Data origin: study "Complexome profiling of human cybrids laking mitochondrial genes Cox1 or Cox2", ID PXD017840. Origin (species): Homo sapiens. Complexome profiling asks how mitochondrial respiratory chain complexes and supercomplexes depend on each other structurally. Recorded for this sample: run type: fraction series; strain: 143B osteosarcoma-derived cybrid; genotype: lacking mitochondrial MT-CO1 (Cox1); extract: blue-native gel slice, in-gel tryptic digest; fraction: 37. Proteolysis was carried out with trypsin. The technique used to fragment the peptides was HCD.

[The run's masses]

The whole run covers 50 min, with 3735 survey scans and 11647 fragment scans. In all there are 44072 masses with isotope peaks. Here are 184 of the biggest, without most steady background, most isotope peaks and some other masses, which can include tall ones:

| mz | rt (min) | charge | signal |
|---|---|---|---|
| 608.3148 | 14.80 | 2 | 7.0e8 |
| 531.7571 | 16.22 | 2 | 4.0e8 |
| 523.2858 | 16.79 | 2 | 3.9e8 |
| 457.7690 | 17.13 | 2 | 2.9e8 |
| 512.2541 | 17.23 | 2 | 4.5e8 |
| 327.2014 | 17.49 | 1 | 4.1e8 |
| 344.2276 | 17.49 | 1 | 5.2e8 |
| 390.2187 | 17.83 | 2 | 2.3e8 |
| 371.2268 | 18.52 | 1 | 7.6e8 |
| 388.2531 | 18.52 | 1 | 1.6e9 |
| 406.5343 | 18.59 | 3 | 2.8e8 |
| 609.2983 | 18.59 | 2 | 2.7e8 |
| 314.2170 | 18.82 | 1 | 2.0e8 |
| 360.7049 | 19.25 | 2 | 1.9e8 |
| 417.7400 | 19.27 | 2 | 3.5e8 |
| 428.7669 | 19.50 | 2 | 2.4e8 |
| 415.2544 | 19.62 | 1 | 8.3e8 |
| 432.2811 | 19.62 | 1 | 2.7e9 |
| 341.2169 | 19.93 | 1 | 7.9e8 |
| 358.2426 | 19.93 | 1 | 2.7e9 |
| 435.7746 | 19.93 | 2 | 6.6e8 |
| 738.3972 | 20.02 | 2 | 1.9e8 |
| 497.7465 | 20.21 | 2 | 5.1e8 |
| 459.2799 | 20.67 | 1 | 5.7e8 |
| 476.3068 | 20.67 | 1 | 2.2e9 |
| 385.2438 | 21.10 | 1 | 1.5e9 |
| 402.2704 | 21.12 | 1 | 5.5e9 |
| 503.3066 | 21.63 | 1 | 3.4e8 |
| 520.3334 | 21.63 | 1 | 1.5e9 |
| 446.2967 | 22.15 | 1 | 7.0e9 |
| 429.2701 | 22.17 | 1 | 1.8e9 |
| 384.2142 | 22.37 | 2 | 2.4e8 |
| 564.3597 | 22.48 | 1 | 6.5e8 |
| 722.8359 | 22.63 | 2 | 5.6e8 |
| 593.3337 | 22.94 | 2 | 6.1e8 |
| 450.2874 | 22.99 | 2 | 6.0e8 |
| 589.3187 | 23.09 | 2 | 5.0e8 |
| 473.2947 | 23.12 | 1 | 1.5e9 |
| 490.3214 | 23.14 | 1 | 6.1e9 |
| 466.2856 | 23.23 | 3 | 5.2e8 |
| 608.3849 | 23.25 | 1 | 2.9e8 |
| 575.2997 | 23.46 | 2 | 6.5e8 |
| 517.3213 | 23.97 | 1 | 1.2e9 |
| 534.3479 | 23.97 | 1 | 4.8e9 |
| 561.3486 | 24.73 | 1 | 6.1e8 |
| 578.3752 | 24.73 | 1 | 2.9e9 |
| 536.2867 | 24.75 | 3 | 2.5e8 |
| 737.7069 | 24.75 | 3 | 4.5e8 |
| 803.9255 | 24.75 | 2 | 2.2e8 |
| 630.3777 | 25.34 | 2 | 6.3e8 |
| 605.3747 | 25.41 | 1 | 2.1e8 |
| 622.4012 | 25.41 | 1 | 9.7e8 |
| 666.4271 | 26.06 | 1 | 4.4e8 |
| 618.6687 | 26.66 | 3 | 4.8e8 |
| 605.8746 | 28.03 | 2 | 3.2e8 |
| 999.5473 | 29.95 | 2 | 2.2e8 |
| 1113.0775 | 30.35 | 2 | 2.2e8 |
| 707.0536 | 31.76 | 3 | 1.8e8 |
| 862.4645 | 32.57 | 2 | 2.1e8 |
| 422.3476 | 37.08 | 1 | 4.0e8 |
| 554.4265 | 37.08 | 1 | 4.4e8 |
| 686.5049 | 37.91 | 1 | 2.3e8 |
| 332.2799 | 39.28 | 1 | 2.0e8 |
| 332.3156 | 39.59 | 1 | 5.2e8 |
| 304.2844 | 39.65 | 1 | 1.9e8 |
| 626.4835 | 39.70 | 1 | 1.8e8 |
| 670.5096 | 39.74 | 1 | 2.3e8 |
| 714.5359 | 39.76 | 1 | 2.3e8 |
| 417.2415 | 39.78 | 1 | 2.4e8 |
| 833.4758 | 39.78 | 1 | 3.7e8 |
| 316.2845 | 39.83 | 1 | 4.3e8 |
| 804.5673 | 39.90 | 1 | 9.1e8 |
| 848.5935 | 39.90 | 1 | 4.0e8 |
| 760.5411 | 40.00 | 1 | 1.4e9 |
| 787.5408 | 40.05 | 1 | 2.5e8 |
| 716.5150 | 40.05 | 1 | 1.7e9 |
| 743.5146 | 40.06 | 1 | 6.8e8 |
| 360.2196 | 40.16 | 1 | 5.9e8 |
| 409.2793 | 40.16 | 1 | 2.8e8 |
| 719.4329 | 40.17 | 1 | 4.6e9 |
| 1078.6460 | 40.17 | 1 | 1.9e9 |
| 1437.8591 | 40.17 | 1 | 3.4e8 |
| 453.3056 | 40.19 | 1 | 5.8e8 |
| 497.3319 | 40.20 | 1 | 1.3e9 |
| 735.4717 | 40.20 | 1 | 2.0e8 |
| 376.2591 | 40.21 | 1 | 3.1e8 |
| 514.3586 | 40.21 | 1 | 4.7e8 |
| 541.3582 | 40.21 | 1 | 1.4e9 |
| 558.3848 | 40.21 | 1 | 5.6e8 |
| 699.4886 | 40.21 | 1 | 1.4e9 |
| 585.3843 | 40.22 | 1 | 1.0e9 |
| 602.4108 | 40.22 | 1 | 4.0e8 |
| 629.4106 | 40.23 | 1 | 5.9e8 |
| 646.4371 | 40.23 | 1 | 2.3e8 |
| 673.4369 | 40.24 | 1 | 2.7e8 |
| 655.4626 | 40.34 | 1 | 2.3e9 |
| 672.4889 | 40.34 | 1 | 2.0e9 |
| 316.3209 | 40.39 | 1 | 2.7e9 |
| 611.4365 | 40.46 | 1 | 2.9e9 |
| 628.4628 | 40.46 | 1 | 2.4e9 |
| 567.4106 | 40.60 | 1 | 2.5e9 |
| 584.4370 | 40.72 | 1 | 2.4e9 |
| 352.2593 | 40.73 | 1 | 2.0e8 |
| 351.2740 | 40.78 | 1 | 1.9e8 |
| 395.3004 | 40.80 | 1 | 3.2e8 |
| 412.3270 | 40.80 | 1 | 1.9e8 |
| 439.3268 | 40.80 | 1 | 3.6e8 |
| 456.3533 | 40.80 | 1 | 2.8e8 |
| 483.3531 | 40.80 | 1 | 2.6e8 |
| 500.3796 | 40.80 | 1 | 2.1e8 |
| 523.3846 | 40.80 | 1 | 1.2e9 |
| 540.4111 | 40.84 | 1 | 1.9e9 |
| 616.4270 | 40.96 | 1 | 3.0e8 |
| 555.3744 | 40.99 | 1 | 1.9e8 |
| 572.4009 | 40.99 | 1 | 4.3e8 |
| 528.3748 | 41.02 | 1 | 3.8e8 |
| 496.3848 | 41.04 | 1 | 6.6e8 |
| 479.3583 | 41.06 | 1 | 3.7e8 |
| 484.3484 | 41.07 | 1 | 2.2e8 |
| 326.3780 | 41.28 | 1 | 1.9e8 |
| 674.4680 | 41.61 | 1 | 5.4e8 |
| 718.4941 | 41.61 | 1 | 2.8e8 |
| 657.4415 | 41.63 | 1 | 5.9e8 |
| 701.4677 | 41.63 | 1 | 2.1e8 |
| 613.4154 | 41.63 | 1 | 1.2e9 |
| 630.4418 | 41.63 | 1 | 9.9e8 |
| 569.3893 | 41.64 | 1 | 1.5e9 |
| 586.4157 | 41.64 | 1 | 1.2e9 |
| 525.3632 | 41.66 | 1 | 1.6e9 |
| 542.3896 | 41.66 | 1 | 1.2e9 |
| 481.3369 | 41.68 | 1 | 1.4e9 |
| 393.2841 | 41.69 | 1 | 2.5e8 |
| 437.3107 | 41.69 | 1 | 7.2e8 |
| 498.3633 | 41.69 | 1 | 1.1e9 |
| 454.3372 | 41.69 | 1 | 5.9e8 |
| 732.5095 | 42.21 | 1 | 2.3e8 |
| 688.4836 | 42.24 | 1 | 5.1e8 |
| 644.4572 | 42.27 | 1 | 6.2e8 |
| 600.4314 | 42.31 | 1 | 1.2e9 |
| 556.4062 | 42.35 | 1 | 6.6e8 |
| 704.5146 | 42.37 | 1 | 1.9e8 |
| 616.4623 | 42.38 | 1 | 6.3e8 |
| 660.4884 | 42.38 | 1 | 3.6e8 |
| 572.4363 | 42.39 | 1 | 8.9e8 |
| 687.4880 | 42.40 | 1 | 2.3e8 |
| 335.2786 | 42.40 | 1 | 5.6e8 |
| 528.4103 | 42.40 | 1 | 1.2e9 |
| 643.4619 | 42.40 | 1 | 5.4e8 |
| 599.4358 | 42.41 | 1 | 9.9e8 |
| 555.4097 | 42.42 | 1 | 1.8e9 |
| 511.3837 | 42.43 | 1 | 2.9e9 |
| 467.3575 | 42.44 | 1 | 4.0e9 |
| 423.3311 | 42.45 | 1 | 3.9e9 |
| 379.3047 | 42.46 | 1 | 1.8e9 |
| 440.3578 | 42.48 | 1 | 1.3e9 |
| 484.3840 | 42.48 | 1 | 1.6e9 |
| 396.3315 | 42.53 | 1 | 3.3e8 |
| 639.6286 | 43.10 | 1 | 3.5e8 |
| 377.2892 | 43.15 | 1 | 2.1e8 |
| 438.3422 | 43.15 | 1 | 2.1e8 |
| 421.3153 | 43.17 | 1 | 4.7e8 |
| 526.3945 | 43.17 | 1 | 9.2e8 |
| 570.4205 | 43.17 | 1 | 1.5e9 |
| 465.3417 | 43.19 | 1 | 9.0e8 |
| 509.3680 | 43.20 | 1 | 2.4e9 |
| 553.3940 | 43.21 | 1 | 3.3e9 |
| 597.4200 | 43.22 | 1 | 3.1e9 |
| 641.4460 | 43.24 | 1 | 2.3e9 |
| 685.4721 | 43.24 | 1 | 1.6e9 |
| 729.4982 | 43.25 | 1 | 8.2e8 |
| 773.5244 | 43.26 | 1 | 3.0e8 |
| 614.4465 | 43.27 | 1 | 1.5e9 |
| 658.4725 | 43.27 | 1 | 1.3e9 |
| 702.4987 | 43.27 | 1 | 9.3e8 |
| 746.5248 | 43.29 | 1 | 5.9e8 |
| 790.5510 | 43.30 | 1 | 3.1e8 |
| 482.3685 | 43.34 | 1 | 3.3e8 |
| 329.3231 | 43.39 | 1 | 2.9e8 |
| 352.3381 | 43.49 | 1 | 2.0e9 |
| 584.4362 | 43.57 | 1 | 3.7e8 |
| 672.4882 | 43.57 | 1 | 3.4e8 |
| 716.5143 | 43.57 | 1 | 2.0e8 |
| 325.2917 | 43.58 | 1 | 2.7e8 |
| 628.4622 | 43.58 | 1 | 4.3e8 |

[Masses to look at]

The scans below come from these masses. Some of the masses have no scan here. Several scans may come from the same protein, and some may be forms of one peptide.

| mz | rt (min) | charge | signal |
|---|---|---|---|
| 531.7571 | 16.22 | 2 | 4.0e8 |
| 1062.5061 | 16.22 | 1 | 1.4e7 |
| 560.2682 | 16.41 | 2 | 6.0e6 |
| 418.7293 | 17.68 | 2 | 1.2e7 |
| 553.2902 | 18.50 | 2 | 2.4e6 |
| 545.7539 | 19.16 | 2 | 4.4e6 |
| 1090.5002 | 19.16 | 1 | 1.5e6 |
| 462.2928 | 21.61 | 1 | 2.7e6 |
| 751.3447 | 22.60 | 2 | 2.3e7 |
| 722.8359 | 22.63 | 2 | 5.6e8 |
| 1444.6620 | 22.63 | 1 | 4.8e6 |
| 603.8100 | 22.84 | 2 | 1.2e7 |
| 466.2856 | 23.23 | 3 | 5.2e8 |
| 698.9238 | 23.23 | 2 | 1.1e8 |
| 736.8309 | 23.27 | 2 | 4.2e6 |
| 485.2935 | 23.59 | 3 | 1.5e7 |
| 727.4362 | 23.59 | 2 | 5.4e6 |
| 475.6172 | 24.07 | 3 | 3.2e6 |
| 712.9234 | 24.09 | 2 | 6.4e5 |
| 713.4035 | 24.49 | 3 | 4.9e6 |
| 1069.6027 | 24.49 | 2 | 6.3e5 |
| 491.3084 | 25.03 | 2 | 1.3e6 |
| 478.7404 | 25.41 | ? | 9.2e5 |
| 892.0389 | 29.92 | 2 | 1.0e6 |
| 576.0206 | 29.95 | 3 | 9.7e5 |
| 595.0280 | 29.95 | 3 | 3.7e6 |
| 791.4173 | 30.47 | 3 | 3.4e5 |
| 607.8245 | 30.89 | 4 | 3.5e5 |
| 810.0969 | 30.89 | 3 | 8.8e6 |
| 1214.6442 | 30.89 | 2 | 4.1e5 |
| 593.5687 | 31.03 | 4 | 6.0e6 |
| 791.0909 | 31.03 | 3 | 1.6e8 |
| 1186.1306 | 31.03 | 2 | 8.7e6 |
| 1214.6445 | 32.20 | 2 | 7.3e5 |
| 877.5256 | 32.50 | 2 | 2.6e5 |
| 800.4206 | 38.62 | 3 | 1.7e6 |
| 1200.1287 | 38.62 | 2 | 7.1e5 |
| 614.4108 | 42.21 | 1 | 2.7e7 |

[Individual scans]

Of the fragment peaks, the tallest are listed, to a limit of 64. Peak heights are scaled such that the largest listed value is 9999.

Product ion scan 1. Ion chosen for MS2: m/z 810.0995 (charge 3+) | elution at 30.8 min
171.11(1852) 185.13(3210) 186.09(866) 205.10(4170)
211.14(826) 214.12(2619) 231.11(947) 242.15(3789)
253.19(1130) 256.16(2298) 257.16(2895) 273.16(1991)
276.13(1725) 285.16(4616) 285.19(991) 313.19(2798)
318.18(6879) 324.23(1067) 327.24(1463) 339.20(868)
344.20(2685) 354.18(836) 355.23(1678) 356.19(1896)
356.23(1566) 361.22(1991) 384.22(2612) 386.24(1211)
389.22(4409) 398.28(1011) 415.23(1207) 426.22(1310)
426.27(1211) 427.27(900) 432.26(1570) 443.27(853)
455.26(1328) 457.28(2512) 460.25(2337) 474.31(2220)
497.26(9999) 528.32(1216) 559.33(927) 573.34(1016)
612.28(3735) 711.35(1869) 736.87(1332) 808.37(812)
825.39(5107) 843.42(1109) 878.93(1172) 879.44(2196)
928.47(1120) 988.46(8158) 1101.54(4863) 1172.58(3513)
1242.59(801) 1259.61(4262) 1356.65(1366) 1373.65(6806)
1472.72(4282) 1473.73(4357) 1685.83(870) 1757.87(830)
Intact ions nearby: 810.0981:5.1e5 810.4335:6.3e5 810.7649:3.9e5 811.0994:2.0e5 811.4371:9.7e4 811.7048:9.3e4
Best candidate: FGLALAVAGGVVNSALYNVDAGH(cam)R
Assignment confidence: moderate
Protein: Prohibitin 1 (PHB1, P35232), if the peptide is right
Labelled peaks:
- internal GL, 171.11
- internal LA, 185.13
- internal AGG, 186.09
- b2, 205.10
- internal VN, 214.12
- internal GLA, 242.15
- internal ALA, 256.16
- internal VAGG, 285.16
- internal VVN, 313.19
- b3, 318.18
- internal GLAL, 355.23
- a4, 361.22
- b4, 389.22
- y3, 426.22
- y4, 497.26
- b6, 573.34
- y5, 612.28
- y6, 711.35
- y13++, 736.87
- y7-NH3, 808.37
- y7, 825.39
- y16++, 843.42
- y17++, 878.93
- y17++ isotope, 879.44
- y18++, 928.47
- y8, 988.46
- y9, 1101.54
- y10, 1172.58
- y11-NH3, 1242.59
- y11, 1259.61
- y12, 1373.65
- y13, 1472.72
- y13 isotope, 1473.73
- y16, 1685.83

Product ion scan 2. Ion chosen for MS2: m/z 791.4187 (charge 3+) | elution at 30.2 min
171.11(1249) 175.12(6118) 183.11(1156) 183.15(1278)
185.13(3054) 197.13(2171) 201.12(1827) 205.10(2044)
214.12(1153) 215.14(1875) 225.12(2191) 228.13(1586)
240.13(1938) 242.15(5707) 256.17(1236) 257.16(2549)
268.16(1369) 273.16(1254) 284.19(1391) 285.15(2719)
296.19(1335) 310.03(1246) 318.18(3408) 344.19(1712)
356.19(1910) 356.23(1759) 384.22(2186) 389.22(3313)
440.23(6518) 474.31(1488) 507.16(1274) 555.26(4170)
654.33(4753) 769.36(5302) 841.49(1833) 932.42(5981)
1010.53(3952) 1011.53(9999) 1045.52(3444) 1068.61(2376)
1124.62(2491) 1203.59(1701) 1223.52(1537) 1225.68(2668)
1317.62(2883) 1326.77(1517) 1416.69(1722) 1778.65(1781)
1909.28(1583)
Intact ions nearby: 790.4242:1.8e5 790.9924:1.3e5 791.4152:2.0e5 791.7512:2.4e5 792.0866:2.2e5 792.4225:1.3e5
Best candidate: FGLALAVAGGVVNSALYN(deam)VDAGHR
Assignment confidence: very high
Protein: Prohibitin 1 (PHB1, P35232)
Labelled peaks:
- y1, 175.12
- b2, 205.10
- internal GGV, 214.12
- internal VAG, 228.13
- internal GLA, 242.15
- internal ALA, 256.17
- internal LAV, 284.19
- internal VAGG, 285.15
- b3, 318.18
- b4, 389.22
- y4, 440.23
- y5, 555.26
- y6, 654.33
- y7, 769.36
- y8, 932.42
- y11, 1203.59
- y12, 1317.62
- y13, 1416.69

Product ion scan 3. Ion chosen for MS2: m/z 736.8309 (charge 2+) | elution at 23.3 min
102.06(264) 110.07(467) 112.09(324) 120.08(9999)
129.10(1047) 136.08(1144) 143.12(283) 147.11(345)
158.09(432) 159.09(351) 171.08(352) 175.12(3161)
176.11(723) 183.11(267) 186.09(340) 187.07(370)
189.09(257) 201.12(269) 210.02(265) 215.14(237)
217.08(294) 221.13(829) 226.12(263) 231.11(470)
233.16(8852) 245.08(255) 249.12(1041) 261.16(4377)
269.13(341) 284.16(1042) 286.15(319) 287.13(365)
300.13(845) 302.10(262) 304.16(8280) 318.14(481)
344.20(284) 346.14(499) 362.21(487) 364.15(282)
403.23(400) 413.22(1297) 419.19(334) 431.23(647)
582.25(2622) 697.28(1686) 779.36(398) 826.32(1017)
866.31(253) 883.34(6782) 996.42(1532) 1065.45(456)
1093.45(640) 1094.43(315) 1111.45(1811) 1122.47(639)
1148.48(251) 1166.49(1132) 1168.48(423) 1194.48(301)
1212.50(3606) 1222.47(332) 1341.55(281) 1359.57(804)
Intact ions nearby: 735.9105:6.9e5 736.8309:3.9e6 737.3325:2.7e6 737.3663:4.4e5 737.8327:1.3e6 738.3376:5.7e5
Best candidate: IFTS(fo)IGEDYDER
Assignment confidence: high
Protein: Prohibitin 1 (PHB1, P35232)
Labelled peaks:
- immonium E, 102.06
- immonium R-NH3, 112.09
- immonium F, 120.08
- immonium Y, 136.08
- y1-NH3, 158.09
- y1, 175.12
- internal GE, 187.07
- internal TS(fo)-CO, 189.09
- internal TS(fo), 217.08
- internal FT-CO, 221.13
- internal FT-H2O, 231.11
- a2, 233.16
- internal ED, 245.08
- internal FT, 249.12
- b2, 261.16
- y2-H2O, 286.15
- y2-NH3, 287.13
- internal GED, 302.10
- y2, 304.16
- b3-H2O, 344.20
- internal FTS(fo)-H2O, 346.14
- b3, 362.21
- internal FTS(fo), 364.15
- y3, 419.19
- y4, 582.25
- y5, 697.28
- y6, 826.32
- y7-NH3, 866.31
- y7, 883.34
- y8, 996.42
- y9-H2O, 1093.45
- y9-NH3, 1094.43
- y9, 1111.45
- y10-H2O, 1194.48
- y10, 1212.50
- y11-H2O, 1341.55
- y11, 1359.57

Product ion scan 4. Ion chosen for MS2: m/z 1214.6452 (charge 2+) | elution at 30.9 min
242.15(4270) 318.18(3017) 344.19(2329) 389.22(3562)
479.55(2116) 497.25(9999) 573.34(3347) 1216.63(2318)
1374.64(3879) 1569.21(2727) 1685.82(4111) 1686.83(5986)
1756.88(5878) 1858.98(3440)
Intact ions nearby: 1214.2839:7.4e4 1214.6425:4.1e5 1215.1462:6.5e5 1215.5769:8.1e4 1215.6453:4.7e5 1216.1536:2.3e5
Best candidate: FGLALAVAGGVVNSALYNVDAGH(cam)R
Assignment confidence: very low
Protein: Prohibitin 1 (PHB1, P35232), if the peptide is right
Labelled peaks:
- internal GLA, 242.15
- b3, 318.18
- b4, 389.22
- y4, 497.25
- b6, 573.34
- y16, 1685.82
- y16 isotope, 1686.83
- y17, 1756.88

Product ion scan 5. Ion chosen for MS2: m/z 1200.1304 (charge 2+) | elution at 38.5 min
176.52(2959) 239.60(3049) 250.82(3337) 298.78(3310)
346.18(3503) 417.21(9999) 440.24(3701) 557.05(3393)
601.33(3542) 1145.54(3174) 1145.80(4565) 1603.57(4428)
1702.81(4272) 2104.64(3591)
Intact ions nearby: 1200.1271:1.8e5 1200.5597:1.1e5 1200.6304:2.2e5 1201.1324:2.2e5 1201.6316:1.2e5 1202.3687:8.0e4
Best candidate: (fo)-FGLALAVAGGVVNSALYNVDAGHR
Assignment confidence: low
Protein: Prohibitin 1 (PHB1, P35232), if the peptide is right
Labelled peaks:
- b3, 346.18
- b4, 417.21
- y4, 440.24
- b6, 601.33

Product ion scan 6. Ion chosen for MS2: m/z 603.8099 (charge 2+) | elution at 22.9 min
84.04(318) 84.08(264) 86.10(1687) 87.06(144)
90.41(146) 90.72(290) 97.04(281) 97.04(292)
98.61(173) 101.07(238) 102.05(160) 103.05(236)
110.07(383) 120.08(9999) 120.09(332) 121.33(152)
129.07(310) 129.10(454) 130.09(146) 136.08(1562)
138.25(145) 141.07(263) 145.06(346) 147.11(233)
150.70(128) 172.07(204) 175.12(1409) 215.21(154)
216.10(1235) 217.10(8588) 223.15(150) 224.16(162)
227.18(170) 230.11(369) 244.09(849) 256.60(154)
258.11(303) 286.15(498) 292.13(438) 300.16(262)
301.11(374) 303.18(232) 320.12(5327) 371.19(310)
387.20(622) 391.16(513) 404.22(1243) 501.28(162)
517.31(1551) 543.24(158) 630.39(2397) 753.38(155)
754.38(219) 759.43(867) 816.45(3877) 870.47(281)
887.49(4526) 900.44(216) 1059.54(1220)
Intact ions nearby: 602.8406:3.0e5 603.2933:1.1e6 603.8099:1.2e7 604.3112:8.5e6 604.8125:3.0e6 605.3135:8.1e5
Best candidate: FD(cam)AGELITQR
Assignment confidence: high
Protein: Prohibitin 1 (PHB1, P35232)
Labelled peaks:
- immonium E-H2O, 84.04
- immonium L/I, 86.10
- immonium Q, 101.07
- immonium E, 102.05
- immonium F, 120.08
- internal AG, 129.07
- y1, 175.12
- internal D(cam)A-CO, 216.10
- internal TQ, 230.11
- internal D(cam)A, 244.09
- internal AGE, 258.11
- y2-NH3, 286.15
- a2, 292.13
- internal GEL, 300.16
- internal D(cam)AG, 301.11
- y2, 303.18
- b2, 320.12
- internal AGEL, 371.19
- y3-NH3, 387.20
- b3, 391.16
- y3, 404.22
- y4, 517.31
- y5, 630.39
- y6, 759.43
- y7, 816.45
- y8-NH3, 870.47
- y8, 887.49
- y9, 1059.54

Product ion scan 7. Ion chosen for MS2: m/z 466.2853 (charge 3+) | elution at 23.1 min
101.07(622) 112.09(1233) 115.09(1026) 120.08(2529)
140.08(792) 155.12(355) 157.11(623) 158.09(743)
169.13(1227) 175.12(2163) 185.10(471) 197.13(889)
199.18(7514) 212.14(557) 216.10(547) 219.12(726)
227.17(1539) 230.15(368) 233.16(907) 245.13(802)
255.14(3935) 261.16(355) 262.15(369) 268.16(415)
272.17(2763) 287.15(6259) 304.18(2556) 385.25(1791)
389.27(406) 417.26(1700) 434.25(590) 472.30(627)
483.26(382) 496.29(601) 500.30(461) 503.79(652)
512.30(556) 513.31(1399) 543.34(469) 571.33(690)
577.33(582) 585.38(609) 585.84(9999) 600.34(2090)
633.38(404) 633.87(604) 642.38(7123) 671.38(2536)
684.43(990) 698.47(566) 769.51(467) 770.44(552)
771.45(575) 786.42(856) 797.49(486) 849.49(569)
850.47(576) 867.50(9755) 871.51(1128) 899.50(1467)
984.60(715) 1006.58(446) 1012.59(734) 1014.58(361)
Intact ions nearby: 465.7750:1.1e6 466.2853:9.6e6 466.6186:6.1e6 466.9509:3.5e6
Best candidate: ILFRPVASQLPR
Assignment confidence: very high
Protein: Prohibitin 1 (PHB1, P35232)
Labelled peaks:
- immonium Q, 101.07
- immonium R-NH3, 112.09
- immonium F, 120.08
- y1-H2O, 157.11
- y1-NH3, 158.09
- internal PV-CO, 169.13
- y1, 175.12
- internal PV, 197.13
- a2, 199.18
- internal SQ, 216.10
- b2, 227.17
- internal LF-CO, 233.16
- y2-NH3, 255.14
- internal LF, 261.16
- internal PVA, 268.16
- y2, 272.17
- internal FR, 304.18
- y3, 385.25
- internal LFR, 417.26
- y8++, 434.25
- y4-NH3, 496.29
- internal FRPV, 500.30
- y9-NH3++, 503.79
- y9++, 512.30
- y4, 513.31
- y10-NH3++, 577.33
- y10++, 585.84
- y5, 600.34
- y11-H2O++, 633.38
- y11-NH3++, 633.87
- y11++, 642.38
- y6, 671.38
- a7, 769.51
- b7, 797.49
- y8-H2O, 849.49
- y8-NH3, 850.47
- y8, 867.50
- a9, 984.60
- y9-NH3, 1006.58
- b9, 1012.59

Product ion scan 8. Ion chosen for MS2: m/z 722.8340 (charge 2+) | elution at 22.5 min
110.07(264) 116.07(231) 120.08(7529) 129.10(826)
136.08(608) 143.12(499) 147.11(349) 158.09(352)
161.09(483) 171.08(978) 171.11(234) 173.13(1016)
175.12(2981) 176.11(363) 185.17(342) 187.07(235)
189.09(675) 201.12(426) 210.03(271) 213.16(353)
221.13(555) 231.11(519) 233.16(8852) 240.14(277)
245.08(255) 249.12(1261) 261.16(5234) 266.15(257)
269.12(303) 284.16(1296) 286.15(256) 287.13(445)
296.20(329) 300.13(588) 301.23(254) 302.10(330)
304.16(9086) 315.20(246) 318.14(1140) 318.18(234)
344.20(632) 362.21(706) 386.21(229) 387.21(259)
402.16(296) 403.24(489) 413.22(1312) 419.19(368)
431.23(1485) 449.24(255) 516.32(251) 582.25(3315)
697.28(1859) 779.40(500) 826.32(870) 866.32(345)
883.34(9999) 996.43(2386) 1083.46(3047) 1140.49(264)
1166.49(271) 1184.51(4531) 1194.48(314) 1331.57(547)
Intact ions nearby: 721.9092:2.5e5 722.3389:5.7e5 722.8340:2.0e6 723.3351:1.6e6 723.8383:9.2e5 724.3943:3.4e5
Relative to scan 3, the neutral mass is about 27.99 Da lighter. Recurring here: scan 3's y1, y2, y3, y4, y5, y6, y7 and y8. Moved by the same mass: that scan's y9 to 1083.46, y10 to 1184.51, y11 to 1331.57.
Best candidate: IFTSIGEDYDER
Assignment confidence: very high
Protein: Prohibitin 1 (PHB1, P35232)
Labelled peaks:
- immonium F, 120.08
- immonium Y, 136.08
- internal IG-CO, 143.12
- y1-NH3, 158.09
- internal TS-CO, 161.09
- internal TS-H2O, 171.08
- internal IG, 171.11
- internal SI-CO, 173.13
- y1, 175.12
- internal GE, 187.07
- internal TS, 189.09
- internal SI, 201.12
- internal FT-CO, 221.13
- internal FT-H2O, 231.11
- a2, 233.16
- internal ED, 245.08
- internal FT, 249.12
- b2, 261.16
- y2-H2O, 286.15
- y2-NH3, 287.13
- internal GED, 302.10
- y2, 304.16
- b3-H2O, 344.20
- b3, 362.21
- y3-NH3, 402.16
- y3, 419.19
- b4-H2O, 431.23
- b4, 449.24
- y4, 582.25
- y5, 697.28
- y6, 826.32
- y7-NH3, 866.32
- y7, 883.34
- y8, 996.43
- y9, 1083.46
- y10-H2O, 1166.49
- y10, 1184.51
- y11, 1331.57

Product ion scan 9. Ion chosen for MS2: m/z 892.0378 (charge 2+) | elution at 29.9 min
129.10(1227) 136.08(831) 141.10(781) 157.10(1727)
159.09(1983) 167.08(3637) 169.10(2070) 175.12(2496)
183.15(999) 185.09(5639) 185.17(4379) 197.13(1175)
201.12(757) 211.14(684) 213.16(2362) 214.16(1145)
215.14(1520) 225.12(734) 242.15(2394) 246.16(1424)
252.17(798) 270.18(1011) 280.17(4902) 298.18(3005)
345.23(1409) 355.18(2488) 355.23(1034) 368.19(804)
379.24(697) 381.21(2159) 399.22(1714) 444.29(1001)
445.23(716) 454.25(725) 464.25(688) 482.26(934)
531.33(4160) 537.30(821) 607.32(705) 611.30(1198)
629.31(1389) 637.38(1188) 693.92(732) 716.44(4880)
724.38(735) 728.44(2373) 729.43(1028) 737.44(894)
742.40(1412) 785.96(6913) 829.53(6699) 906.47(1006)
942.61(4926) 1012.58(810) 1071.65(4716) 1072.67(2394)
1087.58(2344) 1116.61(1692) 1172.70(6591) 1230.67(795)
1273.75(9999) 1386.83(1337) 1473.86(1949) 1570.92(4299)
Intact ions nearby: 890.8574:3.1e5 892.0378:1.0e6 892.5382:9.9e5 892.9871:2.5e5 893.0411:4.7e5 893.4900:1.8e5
Best candidate: VLPSITTEILK(cam)SVVAR
Assignment confidence: high
Protein: Prohibitin 1 (PHB1, P35232)
Labelled peaks:
- internal PS-CO, 157.10
- internal PS-H2O, 167.08
- y1, 175.12
- internal LP-CO, 183.15
- internal PS, 185.09
- a2, 185.17
- internal IT-H2O, 197.13
- internal SI, 201.12
- internal LP, 211.14
- b2, 213.16
- internal IT, 215.14
- y2, 246.16
- internal VVA, 270.18
- internal LPS-H2O, 280.17
- internal LPS, 298.18
- y3, 345.23
- b4-H2O, 379.24
- internal PSIT, 399.22
- y4, 444.29
- internal ITTE, 445.23
- y5, 531.33
- internal PSITTE, 629.31
- y11++, 637.38
- y12++, 693.92
- y6, 716.44
- y13-H2O++, 728.44
- y13++, 737.44
- y14++, 785.96
- y7, 829.53
- y8, 942.61
- y9, 1071.65
- y10, 1172.70
- y11, 1273.75
- y12, 1386.83
- y13, 1473.86
- y14, 1570.92

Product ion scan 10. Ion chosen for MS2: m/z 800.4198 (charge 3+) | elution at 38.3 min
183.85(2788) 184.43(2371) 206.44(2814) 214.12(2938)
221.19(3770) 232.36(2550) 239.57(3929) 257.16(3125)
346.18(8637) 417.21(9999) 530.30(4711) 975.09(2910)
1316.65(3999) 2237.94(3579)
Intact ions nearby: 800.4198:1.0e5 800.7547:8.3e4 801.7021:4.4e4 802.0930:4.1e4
Best candidate: (fo)-FGLALAVAGGVVNSALYNVDAGHR
Assignment confidence: low
Protein: Prohibitin 1 (PHB1, P35232), if the peptide is right
Labelled peaks:
- internal VN, 214.12
- b3, 346.18
- b4, 417.21
- b5, 530.30
- y12, 1316.65

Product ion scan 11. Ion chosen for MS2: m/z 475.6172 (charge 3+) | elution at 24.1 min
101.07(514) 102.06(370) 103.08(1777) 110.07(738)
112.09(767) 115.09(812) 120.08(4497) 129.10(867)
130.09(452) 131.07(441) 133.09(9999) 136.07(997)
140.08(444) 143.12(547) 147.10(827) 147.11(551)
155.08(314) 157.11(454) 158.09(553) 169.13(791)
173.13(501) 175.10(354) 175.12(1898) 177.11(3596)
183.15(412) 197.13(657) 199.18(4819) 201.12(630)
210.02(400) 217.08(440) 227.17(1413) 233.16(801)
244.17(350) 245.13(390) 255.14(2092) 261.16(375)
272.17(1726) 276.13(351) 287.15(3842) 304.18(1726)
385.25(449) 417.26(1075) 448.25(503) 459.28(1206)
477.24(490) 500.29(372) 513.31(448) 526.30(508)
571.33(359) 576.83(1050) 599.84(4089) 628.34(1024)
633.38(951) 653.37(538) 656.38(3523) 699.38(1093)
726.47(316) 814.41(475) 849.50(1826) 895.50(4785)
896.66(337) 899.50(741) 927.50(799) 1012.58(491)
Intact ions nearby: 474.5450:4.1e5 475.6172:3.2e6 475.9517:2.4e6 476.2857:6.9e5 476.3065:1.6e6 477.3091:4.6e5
Relative to scan 7, the neutral mass is about 28.00 Da heavier. The peaks in common include that scan's b2, y1, y2, y3 and y4. Moved by the same mass, divided by the ion's charge: that scan's y5 to 628.34, y6 to 699.38, y8 to 895.50, y8++ to 448.25, y9++ to 526.30.
Best candidate: ILFRPVAS(fo)QLPR
Assignment confidence: high
Protein: Prohibitin 1 (PHB1, P35232)
Labelled peaks:
- immonium Q, 101.07
- immonium R-NH3, 112.09
- immonium F, 120.08
- y1-H2O, 157.11
- y1-NH3, 158.09
- internal PV-CO, 169.13
- y1, 175.12
- internal PV, 197.13
- a2, 199.18
- b2, 227.17
- internal LF-CO, 233.16
- y2-NH3, 255.14
- internal LF, 261.16
- y2, 272.17
- internal FR, 304.18
- y3, 385.25
- internal LFR, 417.26
- y8++, 448.25
- internal FRPV, 500.29
- y4, 513.31
- y9++, 526.30
- y10++, 599.84
- y5, 628.34
- y11++, 656.38
- y6, 699.38
- b6, 726.47
- y8, 895.50

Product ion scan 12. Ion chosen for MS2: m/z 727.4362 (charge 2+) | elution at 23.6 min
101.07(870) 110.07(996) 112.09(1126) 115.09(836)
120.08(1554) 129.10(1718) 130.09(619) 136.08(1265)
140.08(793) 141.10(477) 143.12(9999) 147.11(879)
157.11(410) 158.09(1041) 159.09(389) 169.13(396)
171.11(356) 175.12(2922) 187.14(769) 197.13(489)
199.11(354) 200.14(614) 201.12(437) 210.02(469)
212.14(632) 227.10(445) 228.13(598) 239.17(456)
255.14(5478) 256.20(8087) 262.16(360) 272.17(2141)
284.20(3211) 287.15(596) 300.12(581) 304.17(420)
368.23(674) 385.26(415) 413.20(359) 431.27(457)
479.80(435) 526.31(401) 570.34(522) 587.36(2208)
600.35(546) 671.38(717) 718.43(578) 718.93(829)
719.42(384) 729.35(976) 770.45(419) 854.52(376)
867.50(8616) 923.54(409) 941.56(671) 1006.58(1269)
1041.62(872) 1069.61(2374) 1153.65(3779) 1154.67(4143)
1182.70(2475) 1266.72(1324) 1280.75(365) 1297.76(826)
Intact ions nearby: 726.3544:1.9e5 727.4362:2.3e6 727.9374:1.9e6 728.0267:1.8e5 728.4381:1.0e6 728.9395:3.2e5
Compared with scan 7, this peptide measures about 57.02 Da heavier. Recurring here: scan 7's y1, y2, y3, y5, y6 and y8. Shifted by that mass: scan 7's b2 to 284.20, b7 to 854.52, b9 to 1069.61.
Best candidate: (cam)-ILFRPVASQLPR
Assignment confidence: high
Protein: Prohibitin 1 (PHB1, P35232)
Labelled peaks:
- immonium Q, 101.07
- immonium R-NH3, 112.09
- immonium F, 120.08
- a1, 143.12
- y1-H2O, 157.11
- y1-NH3, 158.09
- internal PV-CO, 169.13
- b1, 171.11
- y1, 175.12
- internal PV, 197.13
- y2-NH3, 255.14
- a2, 256.20
- y2, 272.17
- b2, 284.20
- internal FR, 304.17
- y3-NH3, 368.23
- y3, 385.26
- b3, 431.27
- b9-H2O++, 526.31
- b4-NH3, 570.34
- b4, 587.36
- y5, 600.35
- y6, 671.38
- prec-H2O++, 718.43
- y7, 770.45
- b7, 854.52
- y8, 867.50
- b8-H2O, 923.54
- b8, 941.56
- y9-NH3, 1006.58
- a9, 1041.62
- b9, 1069.61
- y10-NH3, 1153.65
- b10, 1182.70
- y11-NH3, 1266.72

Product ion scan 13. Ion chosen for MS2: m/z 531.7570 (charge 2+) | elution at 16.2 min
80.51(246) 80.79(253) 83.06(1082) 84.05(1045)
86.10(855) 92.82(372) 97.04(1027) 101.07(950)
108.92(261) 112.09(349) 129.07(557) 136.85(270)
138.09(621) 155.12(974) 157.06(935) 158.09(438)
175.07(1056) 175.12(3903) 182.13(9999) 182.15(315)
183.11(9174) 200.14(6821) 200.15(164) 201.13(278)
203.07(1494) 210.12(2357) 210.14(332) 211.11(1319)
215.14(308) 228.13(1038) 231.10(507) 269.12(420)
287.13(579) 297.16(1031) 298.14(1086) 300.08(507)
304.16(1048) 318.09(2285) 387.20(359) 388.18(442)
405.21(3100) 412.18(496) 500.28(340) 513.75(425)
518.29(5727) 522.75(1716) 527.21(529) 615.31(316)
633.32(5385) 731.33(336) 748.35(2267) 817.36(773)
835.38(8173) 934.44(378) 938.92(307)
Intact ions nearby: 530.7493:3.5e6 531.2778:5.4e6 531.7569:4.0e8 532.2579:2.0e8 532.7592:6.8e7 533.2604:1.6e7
Best candidate: QVSDDLTER
Assignment confidence: very high
Protein: Prohibitin 1 (PHB1, P35232)
Labelled peaks:
- immonium E-H2O, 84.05
- immonium L/I, 86.10
- a1, 101.07
- immonium R-NH3, 112.09
- y1-NH3, 158.09
- internal SD-CO, 175.07
- y1, 175.12
- a2, 200.14
- internal SD, 203.07
- b2-H2O, 210.12
- b2-NH3, 211.11
- internal LT, 215.14
- b2, 228.13
- internal TE, 231.10
- y2-NH3, 287.13
- b3-H2O, 297.16
- b3-NH3, 298.14
- internal SDD-H2O, 300.08
- y2, 304.16
- internal SDD, 318.09
- y3-H2O, 387.20
- y3-NH3, 388.18
- y3, 405.21
- b4-H2O, 412.18
- y4-H2O, 500.28
- y4, 518.29
- prec-H2O++, 522.75
- b5-H2O, 527.21
- y5-H2O, 615.31
- y5, 633.32
- y6, 748.35
- y7, 835.38
- y8, 934.44

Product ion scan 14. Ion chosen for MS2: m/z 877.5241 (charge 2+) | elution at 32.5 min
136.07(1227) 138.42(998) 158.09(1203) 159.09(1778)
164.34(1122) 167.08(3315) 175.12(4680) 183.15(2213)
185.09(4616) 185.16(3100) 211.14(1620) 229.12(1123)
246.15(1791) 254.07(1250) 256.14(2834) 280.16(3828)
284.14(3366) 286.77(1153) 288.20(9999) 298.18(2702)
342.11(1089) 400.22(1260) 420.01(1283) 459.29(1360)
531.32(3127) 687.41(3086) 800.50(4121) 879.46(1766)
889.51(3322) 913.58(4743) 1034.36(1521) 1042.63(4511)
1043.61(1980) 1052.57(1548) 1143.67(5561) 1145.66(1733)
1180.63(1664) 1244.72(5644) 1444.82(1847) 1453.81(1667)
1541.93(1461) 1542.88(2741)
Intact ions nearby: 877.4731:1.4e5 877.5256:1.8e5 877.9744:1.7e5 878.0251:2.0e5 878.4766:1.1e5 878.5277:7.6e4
Against scan 9, the neutral mass is about 29.03 Da lighter. The peaks in common include that scan's y1, y2 and y5. Moved by the same mass: that scan's y6 to 687.41, y7 to 800.50, y8 to 913.58, y9 to 1042.63, y10 to 1143.67.
Best candidate: VLPSITTEILK(fo)SVVAR
Assignment confidence: high
Protein: Prohibitin 1 (PHB1, P35232)
Labelled peaks:
- y1-NH3, 158.09
- y1, 175.12
- a2, 185.16
- y2, 246.15
- internal LPS-H2O, 280.16
- internal LPS, 298.18
- y5, 531.32
- y6, 687.41
- y7, 800.50
- y8, 913.58
- y9, 1042.63
- y10, 1143.67
- y11, 1244.72
- y13, 1444.82

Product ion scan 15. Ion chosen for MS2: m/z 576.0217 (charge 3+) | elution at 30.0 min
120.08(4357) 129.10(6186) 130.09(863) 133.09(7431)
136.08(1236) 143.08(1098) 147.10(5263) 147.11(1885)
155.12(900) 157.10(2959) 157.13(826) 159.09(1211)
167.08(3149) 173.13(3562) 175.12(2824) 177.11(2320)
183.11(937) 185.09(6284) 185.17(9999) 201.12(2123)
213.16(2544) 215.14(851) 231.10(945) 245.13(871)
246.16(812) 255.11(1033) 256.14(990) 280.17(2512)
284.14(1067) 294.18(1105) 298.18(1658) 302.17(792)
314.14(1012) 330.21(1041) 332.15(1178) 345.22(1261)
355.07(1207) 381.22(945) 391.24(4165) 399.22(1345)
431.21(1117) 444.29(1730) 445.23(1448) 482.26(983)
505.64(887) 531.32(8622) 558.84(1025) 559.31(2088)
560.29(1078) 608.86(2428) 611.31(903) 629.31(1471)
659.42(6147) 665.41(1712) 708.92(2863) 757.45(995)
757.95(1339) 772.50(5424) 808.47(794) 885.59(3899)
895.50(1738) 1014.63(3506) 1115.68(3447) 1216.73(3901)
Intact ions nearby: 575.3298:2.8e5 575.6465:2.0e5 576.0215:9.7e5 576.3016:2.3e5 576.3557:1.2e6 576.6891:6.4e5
Against scan 9, this peptide measures about 57.02 Da lighter. Shared peaks include that scan's b2, y1, y2, y3, y4 and y5. Shifted by that mass: scan 9's y6 to 659.42, y7 to 772.50, y8 to 885.59, y9 to 1014.63, y10 to 1115.68.
Best candidate: VLPSITTEILKSVVAR
Assignment confidence: very high
Protein: Prohibitin 1 (PHB1, P35232)
Labelled peaks:
- internal PS-CO, 157.10
- internal PS-H2O, 167.08
- internal SI-CO, 173.13
- y1, 175.12
- internal SI-H2O, 183.11
- internal PS, 185.09
- a2, 185.17
- internal SI, 201.12
- b2, 213.16
- internal IT, 215.14
- internal TE, 231.10
- y2, 246.16
- internal LPS-H2O, 280.17
- internal LPS, 298.18
- internal SIT, 302.17
- internal TTE-H2O, 314.14
- y6++, 330.21
- internal TTE, 332.15
- y3, 345.22
- internal PSIT, 399.22
- y4, 444.29
- internal ITTE, 445.23
- y5, 531.32
- y11++, 608.86
- internal PSITTE, 629.31
- y6, 659.42
- y12++, 665.41
- y13++, 708.92
- y14++, 757.45
- y14++ isotope, 757.95
- y7, 772.50
- y8, 885.59
- y9, 1014.63
- y10, 1115.68
- y11, 1216.73

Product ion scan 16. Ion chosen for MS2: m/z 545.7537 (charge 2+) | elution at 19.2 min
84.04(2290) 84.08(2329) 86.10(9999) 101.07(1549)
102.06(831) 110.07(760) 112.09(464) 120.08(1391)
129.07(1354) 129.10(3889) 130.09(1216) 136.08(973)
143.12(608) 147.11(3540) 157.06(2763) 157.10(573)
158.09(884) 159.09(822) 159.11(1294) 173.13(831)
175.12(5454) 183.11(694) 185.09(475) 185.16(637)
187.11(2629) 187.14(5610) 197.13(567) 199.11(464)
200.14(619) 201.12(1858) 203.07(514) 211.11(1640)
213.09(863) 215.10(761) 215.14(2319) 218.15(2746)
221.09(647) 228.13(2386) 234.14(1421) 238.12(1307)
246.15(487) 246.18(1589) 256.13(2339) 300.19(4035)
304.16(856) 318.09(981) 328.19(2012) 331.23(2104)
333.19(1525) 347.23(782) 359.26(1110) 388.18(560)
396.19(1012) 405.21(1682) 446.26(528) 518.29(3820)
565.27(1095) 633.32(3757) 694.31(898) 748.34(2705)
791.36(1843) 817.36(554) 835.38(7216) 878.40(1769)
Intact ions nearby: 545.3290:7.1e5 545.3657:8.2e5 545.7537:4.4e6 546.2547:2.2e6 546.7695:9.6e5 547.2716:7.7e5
Relative to scan 13, this peptide measures about 27.99 Da heavier. Recurring here: scan 13's y1, y2, y3, y4, y5, y6 and y7. Shifted by that mass: scan 13's b2 to 256.13.
Best candidate: (fo)-QVSDDLTER
Assignment confidence: high
Protein: Prohibitin 1 (PHB1, P35232)
Labelled peaks:
- immonium E-H2O, 84.04
- immonium L/I, 86.10
- immonium Q, 101.07
- immonium E, 102.06
- immonium R-NH3, 112.09
- a1, 129.07
- b1, 157.06
- y1-NH3, 158.09
- internal VS-CO, 159.11
- y1, 175.12
- internal VS, 187.11
- internal LT-CO, 187.14
- internal LT-H2O, 197.13
- internal SD, 203.07
- internal LT, 215.14
- a2, 228.13
- b2-H2O, 238.12
- b2, 256.13
- y2, 304.16
- internal SDD, 318.09
- y3-NH3, 388.18
- y3, 405.21
- y4, 518.29
- y5, 633.32
- y6, 748.34
- y7-H2O, 817.36
- y7, 835.38

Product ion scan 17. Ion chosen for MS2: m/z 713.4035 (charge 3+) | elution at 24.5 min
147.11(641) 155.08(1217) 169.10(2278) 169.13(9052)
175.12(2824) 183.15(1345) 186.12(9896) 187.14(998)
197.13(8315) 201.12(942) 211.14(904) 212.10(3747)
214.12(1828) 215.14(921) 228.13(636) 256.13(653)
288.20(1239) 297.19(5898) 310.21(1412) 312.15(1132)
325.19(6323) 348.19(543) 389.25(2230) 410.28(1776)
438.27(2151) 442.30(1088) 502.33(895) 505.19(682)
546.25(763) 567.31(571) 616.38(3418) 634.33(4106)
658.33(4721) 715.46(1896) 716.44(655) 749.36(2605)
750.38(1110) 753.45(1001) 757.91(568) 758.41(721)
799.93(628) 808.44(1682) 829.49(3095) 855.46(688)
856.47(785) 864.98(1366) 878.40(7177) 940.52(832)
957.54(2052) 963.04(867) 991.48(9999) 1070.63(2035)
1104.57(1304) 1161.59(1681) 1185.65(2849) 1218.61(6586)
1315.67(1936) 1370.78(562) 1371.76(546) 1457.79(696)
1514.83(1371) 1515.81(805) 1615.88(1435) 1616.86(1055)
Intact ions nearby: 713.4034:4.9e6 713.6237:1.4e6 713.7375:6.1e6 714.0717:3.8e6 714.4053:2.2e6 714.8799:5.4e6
Best candidate: NVPVITGSK(cam)DLQNVNITLR
Assignment confidence: high
Protein: Prohibitin 1 (PHB1, P35232)
Labelled peaks:
- y1, 175.12
- a2, 186.12
- b2, 214.12
- y2, 288.20
- internal PVI, 310.21
- y3, 389.25
- y4, 502.33
- y5, 616.38
- y6, 715.46
- y13++, 757.91
- y13++ isotope, 758.41
- y14-NH3++, 799.93
- y14++, 808.44
- y7, 829.49
- y15-NH3++, 856.47
- y15++, 864.98
- y8-NH3, 940.52
- y8, 957.54
- y17++, 963.04
- y9, 1070.63
- y10, 1185.65
- y11, 1370.78
- y12, 1457.79
- y13, 1514.83
- y14, 1615.88

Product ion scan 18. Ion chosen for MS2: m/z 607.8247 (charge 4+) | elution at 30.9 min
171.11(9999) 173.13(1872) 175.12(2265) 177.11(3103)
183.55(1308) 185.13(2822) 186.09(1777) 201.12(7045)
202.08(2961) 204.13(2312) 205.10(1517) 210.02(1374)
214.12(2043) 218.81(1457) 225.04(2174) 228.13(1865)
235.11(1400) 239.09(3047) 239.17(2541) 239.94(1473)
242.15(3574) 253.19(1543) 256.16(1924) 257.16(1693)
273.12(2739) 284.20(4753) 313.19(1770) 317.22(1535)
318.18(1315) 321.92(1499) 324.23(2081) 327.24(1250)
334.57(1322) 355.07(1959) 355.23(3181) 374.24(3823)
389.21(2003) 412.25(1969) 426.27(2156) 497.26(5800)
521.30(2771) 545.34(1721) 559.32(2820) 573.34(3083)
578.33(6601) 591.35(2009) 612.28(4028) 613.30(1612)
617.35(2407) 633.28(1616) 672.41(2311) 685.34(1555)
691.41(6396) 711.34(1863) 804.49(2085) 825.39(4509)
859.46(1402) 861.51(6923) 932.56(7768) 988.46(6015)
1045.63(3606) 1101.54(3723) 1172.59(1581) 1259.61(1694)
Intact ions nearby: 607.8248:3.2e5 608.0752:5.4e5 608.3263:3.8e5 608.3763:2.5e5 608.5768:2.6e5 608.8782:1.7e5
Against scan 2, this peptide measures about 56.04 Da heavier. Shared peaks include that scan's b2, b3, b4 and y1. Moved by the same mass: that scan's y7 to 825.39, y8 to 988.46, y11 to 1259.61.
Best candidate: FGLALAVAGGVVNSALYNVDAGH(cam)R
Assignment confidence: moderate
Protein: Prohibitin 1 (PHB1, P35232), if the peptide is right
Labelled peaks:
- y1, 175.12
- internal AGG, 186.09
- b2, 205.10
- internal GGV, 214.12
- internal VAG, 228.13
- internal GLA, 242.15
- internal ALA, 256.16
- internal NSA, 273.12
- internal LAV, 284.20
- internal VVN, 313.19
- b3, 318.18
- internal GLAL, 355.23
- b4, 389.21
- y4, 497.26
- a6, 545.34
- b6, 573.34
- y5, 612.28
- b7, 672.41
- y6, 711.34
- y7, 825.39
- y8, 988.46
- y9, 1101.54
- y11, 1259.61

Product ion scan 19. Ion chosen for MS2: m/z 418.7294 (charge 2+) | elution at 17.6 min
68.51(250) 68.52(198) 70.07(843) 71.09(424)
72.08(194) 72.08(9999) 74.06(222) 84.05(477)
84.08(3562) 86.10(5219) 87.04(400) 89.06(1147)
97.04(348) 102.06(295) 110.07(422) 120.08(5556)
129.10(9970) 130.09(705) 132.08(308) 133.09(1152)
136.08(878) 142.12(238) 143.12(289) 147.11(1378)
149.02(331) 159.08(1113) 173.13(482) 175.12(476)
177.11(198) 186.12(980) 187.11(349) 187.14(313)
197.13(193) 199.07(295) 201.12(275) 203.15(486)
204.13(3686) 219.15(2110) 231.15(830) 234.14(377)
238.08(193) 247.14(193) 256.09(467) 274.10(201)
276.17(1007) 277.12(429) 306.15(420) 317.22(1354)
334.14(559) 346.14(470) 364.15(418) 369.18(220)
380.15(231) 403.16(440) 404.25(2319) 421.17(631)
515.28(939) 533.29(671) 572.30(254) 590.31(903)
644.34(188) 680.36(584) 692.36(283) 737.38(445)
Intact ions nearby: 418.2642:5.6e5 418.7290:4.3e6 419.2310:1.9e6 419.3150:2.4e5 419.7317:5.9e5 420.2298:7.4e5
Best candidate: (cam)-VFESIGK
Assignment confidence: moderate
Could also be: VFE(cam)SIGK [very low]
Protein: Prohibitin 1 (PHB1, P35232)
Labelled peaks under the best match:
- immonium V, 72.08
- immonium E-H2O, 84.05
- immonium K-NH3, 84.08
- immonium L/I, 86.10
- immonium E, 102.06
- immonium F, 120.08
- a1, 129.10
- y1-NH3, 130.09
- y1, 147.11
- internal SI-CO, 173.13
- y2-H2O, 186.12
- y2-NH3, 187.11
- internal SI, 201.12
- y2, 204.13
- a2, 276.17
- internal FE, 277.12
- y3, 317.22
- internal FES-H2O, 346.14
- internal FES, 364.15
- y4, 404.25
- y5-H2O, 515.28
- y5, 533.29
- y6, 680.36

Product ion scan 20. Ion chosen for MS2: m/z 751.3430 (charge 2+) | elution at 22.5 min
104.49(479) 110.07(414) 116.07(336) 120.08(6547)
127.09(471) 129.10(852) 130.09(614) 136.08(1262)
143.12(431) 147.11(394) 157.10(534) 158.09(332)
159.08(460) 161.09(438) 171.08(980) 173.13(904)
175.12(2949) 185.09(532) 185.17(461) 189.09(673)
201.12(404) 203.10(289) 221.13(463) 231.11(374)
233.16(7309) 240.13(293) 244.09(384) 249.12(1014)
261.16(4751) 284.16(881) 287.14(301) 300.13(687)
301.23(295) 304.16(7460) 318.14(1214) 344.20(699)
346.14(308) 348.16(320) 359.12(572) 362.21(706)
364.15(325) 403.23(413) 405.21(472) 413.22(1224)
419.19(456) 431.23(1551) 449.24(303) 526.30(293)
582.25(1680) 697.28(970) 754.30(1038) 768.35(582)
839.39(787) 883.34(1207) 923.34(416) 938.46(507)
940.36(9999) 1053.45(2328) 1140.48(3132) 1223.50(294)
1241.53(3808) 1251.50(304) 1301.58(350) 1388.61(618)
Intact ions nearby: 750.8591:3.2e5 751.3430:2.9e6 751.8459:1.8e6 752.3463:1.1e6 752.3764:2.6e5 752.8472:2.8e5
Best candidate: IFTSIGED(cam)YDER
Assignment confidence: low
Could also be: IFTSIGE(cam)DYDER [very low]
Protein: Prohibitin 1 (PHB1, P35232), if the peptide is right
Labelled peaks under the best match:
- immonium F, 120.08
- immonium Y, 136.08
- y1-NH3, 158.09
- internal TS-CO, 161.09
- internal TS-H2O, 171.08
- internal SI-CO, 173.13
- y1, 175.12
- internal TS, 189.09
- internal SI, 201.12
- internal FT-CO, 221.13
- internal FT-H2O, 231.11
- a2, 233.16
- internal FT, 249.12
- b2, 261.16
- y2-NH3, 287.14
- y2, 304.16
- b3-H2O, 344.20
- internal GED(cam), 359.12
- b3, 362.21
- y3, 419.19
- b4-H2O, 431.23
- b4, 449.24
- y4, 582.25
- y5, 754.30
- y6, 883.34
- y7-NH3, 923.34
- y7, 940.36
- y8, 1053.45
- y9, 1140.48
- y10, 1241.53
- y11, 1388.61

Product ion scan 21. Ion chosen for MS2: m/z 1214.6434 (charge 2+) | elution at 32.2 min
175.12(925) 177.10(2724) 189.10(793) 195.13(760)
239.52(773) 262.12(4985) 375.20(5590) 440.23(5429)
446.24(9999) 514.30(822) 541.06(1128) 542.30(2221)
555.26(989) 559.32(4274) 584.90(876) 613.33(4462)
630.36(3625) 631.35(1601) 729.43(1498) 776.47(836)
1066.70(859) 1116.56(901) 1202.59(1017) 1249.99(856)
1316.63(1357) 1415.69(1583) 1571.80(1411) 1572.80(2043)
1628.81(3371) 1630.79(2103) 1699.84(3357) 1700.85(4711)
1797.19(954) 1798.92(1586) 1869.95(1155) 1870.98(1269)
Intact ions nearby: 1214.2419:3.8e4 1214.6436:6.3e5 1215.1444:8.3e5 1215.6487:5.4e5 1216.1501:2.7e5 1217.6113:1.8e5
Compared with scan 2, this peptide measures about 56.04 Da heavier. Recurring here: that scan's y1, y4 and y5.
Best candidate: (cam)-FGLALAVAGGVVNSALYNVDAGHR
Assignment confidence: moderate
Protein: Prohibitin 1 (PHB1, P35232), if the peptide is right
Labelled peaks:
- y1, 175.12
- a1, 177.10
- b2, 262.12
- b3, 375.20
- y4, 440.23
- b4, 446.24
- y5, 555.26
- b5, 559.32
- b6, 630.36
- b7, 729.43
- y11, 1202.59
- y12, 1316.63
- y13, 1415.69
- y15, 1571.80
- y15 isotope, 1572.80
- y16, 1628.81
- y17, 1699.84
- y17 isotope, 1700.85
- y18, 1798.92
- y19, 1869.95

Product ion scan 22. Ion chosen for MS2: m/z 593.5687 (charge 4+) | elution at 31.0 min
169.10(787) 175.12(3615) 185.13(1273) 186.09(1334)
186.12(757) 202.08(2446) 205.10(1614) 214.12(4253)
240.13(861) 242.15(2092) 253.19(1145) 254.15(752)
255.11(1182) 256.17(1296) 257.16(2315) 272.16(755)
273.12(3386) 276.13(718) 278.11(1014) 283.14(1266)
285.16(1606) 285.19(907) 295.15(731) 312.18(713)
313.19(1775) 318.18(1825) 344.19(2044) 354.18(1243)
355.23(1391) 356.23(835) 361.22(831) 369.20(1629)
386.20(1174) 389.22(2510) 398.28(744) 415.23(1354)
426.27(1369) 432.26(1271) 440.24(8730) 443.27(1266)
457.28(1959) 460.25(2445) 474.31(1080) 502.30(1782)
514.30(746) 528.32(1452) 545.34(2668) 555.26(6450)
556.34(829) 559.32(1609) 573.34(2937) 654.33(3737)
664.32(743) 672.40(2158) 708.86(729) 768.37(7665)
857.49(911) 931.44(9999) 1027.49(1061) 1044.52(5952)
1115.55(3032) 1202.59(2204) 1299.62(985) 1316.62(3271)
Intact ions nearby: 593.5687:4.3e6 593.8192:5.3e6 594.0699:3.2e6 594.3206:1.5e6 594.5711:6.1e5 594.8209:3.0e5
Compared with scan 2, this peptide measures about 0.99 Da lighter. Recurring here: that scan's b2, b3, b4, y1, y4, y5 and y6. Shifted by that mass: scan 2's y7 to 768.37, y8 to 931.44, y11 to 1202.59, y12 to 1316.62.
Best candidate: FGLALAVAGGVVNSALYNVDAGHR
Assignment confidence: very high
Protein: Prohibitin 1 (PHB1, P35232)
Labelled peaks:
- y1, 175.12
- internal LA, 185.13
- internal AGG, 186.09
- internal VN-CO, 186.12
- internal NS, 202.08
- b2, 205.10
- internal VN, 214.12
- internal GLA, 242.15
- internal SAL-H2O, 254.15
- internal NSA-H2O, 255.11
- internal ALA, 256.17
- internal SAL, 272.16
- internal NSA, 273.12
- internal YN, 278.11
- internal VAGG, 285.16
- y2-NH3, 295.15
- y2, 312.18
- internal VVN, 313.19
- b3, 318.18
- internal GLAL, 355.23
- a4, 361.22
- y3, 369.20
- internal NSAL, 386.20
- b4, 389.22
- y4, 440.24
- a5, 474.31
- b5, 502.30
- a6, 545.34
- y5, 555.26
- b6, 573.34
- y6, 654.33
- b7, 672.40
- y7, 768.37
- b10, 857.49
- y8, 931.44
- y9-NH3, 1027.49
- y9, 1044.52
- y10, 1115.55
- y11, 1202.59
- y12-NH3, 1299.62
- y12, 1316.62

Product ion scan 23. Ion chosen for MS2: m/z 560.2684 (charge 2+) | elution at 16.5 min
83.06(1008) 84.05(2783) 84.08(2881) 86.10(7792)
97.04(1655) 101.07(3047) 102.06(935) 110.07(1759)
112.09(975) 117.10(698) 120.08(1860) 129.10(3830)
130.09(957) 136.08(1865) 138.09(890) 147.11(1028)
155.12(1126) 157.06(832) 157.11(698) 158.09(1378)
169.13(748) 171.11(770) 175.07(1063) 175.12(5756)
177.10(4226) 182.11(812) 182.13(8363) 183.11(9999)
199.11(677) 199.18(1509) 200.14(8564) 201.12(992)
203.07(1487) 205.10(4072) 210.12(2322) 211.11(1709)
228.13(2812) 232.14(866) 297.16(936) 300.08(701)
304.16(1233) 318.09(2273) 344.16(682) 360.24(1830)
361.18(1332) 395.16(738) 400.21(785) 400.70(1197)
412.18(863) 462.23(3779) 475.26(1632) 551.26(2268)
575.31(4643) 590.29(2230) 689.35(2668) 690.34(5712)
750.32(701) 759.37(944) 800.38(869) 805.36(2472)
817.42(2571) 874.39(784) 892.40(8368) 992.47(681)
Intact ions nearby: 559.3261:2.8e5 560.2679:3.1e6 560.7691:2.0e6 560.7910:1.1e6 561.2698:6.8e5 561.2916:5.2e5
Compared with scan 13, this peptide measures about 57.02 Da heavier. Shared peaks include that scan's b2 and y1. Moved by the same mass: that scan's y2 to 361.18, y3 to 462.23, y4 to 575.31, y5 to 690.34, y6 to 805.36.
Best candidate: QVSDDLTE(cam)R
Assignment confidence: moderate
Protein: Prohibitin 1 (PHB1, P35232), if the peptide is right
Labelled peaks:
- immonium Q-NH3, 84.05
- immonium L/I, 86.10
- a1, 101.07
- immonium R-NH3, 112.09
- y1-H2O, 157.11
- y1-NH3, 158.09
- internal SD-CO, 175.07
- y1, 175.12
- a2, 200.14
- internal SD, 203.07
- b2-H2O, 210.12
- b2-NH3, 211.11
- b2, 228.13
- b3-H2O, 297.16
- internal SDD-H2O, 300.08
- internal SDD, 318.09
- y2-NH3, 344.16
- y2, 361.18
- b4-H2O, 412.18
- y3, 462.23
- prec-H2O++, 551.26
- y4, 575.31
- y5, 690.34
- y6, 805.36
- y7-H2O, 874.39
- y7, 892.40

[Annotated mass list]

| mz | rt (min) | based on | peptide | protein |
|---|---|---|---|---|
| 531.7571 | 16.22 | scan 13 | QVSDDLTER | PHB1 |
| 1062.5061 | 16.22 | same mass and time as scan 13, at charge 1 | QVSDDLTER | PHB1 |
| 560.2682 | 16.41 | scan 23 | QVSDDLTE(cam)R (uncertain) | PHB1, if the peptide is right |
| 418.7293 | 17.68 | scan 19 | (cam)-VFESIGK (site uncertain) | PHB1 |
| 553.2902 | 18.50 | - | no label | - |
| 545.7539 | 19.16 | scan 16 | (fo)-QVSDDLTER | PHB1 |
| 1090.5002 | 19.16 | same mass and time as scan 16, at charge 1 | (fo)-QVSDDLTER | PHB1 |
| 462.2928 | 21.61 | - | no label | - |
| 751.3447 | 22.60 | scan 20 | IFTSIGED(cam)YDER (only a guess) | PHB1, if the peptide is right |
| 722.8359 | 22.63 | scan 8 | IFTSIGEDYDER | PHB1 |
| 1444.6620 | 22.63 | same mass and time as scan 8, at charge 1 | IFTSIGEDYDER | PHB1 |
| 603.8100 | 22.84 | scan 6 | FD(cam)AGELITQR | PHB1 |
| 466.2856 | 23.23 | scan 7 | ILFRPVASQLPR | PHB1 |
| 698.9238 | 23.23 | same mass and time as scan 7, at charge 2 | ILFRPVASQLPR | PHB1 |
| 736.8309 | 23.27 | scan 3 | IFTS(fo)IGEDYDER | PHB1 |
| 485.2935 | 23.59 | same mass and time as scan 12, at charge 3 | (cam)-ILFRPVASQLPR | PHB1 |
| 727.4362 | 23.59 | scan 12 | (cam)-ILFRPVASQLPR | PHB1 |
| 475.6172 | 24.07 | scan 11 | ILFRPVAS(fo)QLPR | PHB1 |
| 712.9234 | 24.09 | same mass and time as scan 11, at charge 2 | ILFRPVAS(fo)QLPR | PHB1 |
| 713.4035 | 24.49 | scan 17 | NVPVITGSK(cam)DLQNVNITLR | PHB1 |
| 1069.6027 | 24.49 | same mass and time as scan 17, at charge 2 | NVPVITGSK(cam)DLQNVNITLR | PHB1 |
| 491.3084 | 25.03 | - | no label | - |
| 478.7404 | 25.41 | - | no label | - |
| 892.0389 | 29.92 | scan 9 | VLPSITTEILK(cam)SVVAR | PHB1 |
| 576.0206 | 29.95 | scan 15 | VLPSITTEILKSVVAR | PHB1 |
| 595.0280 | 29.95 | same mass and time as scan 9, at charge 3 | VLPSITTEILK(cam)SVVAR | PHB1 |
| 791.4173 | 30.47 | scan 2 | FGLALAVAGGVVNSALYN(deam)VDAGHR | PHB1 |
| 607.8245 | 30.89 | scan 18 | FGLALAVAGGVVNSALYNVDAGH(cam)R (uncertain) | PHB1, if the peptide is right |
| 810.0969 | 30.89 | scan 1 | FGLALAVAGGVVNSALYNVDAGH(cam)R (uncertain) | PHB1, if the peptide is right |
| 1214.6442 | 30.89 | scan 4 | FGLALAVAGGVVNSALYNVDAGH(cam)R (only a guess) | PHB1, if the peptide is right |
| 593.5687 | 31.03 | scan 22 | FGLALAVAGGVVNSALYNVDAGHR | PHB1 |
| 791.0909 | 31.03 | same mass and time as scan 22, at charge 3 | FGLALAVAGGVVNSALYNVDAGHR | PHB1 |
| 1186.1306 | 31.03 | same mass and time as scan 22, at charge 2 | FGLALAVAGGVVNSALYNVDAGHR | PHB1 |
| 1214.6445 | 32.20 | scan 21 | (cam)-FGLALAVAGGVVNSALYNVDAGHR (uncertain) | PHB1, if the peptide is right |
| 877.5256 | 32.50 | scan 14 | VLPSITTEILK(fo)SVVAR | PHB1 |
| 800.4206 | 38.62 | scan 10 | (fo)-FGLALAVAGGVVNSALYNVDAGHR (only a guess) | PHB1, if the peptide is right |
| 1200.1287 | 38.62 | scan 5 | (fo)-FGLALAVAGGVVNSALYNVDAGHR (only a guess) | PHB1, if the peptide is right |
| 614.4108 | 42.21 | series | likely a PEG-type polymer or detergent, in a series with steps of C2H4O | - |

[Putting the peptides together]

- Scans 2, 3, 6, 7, 8, 9, 11, 12, 13, 14, 15, 16, 17, 19 and 22: 8 peptides of Prohibitin 1 (PHB1, P35232). These scans cover residues 5-35, 75-143 and 149-157 of its 272 residues. Scans 1, 4, 5, 10, 18, 20, 21 and 23 may belong here too.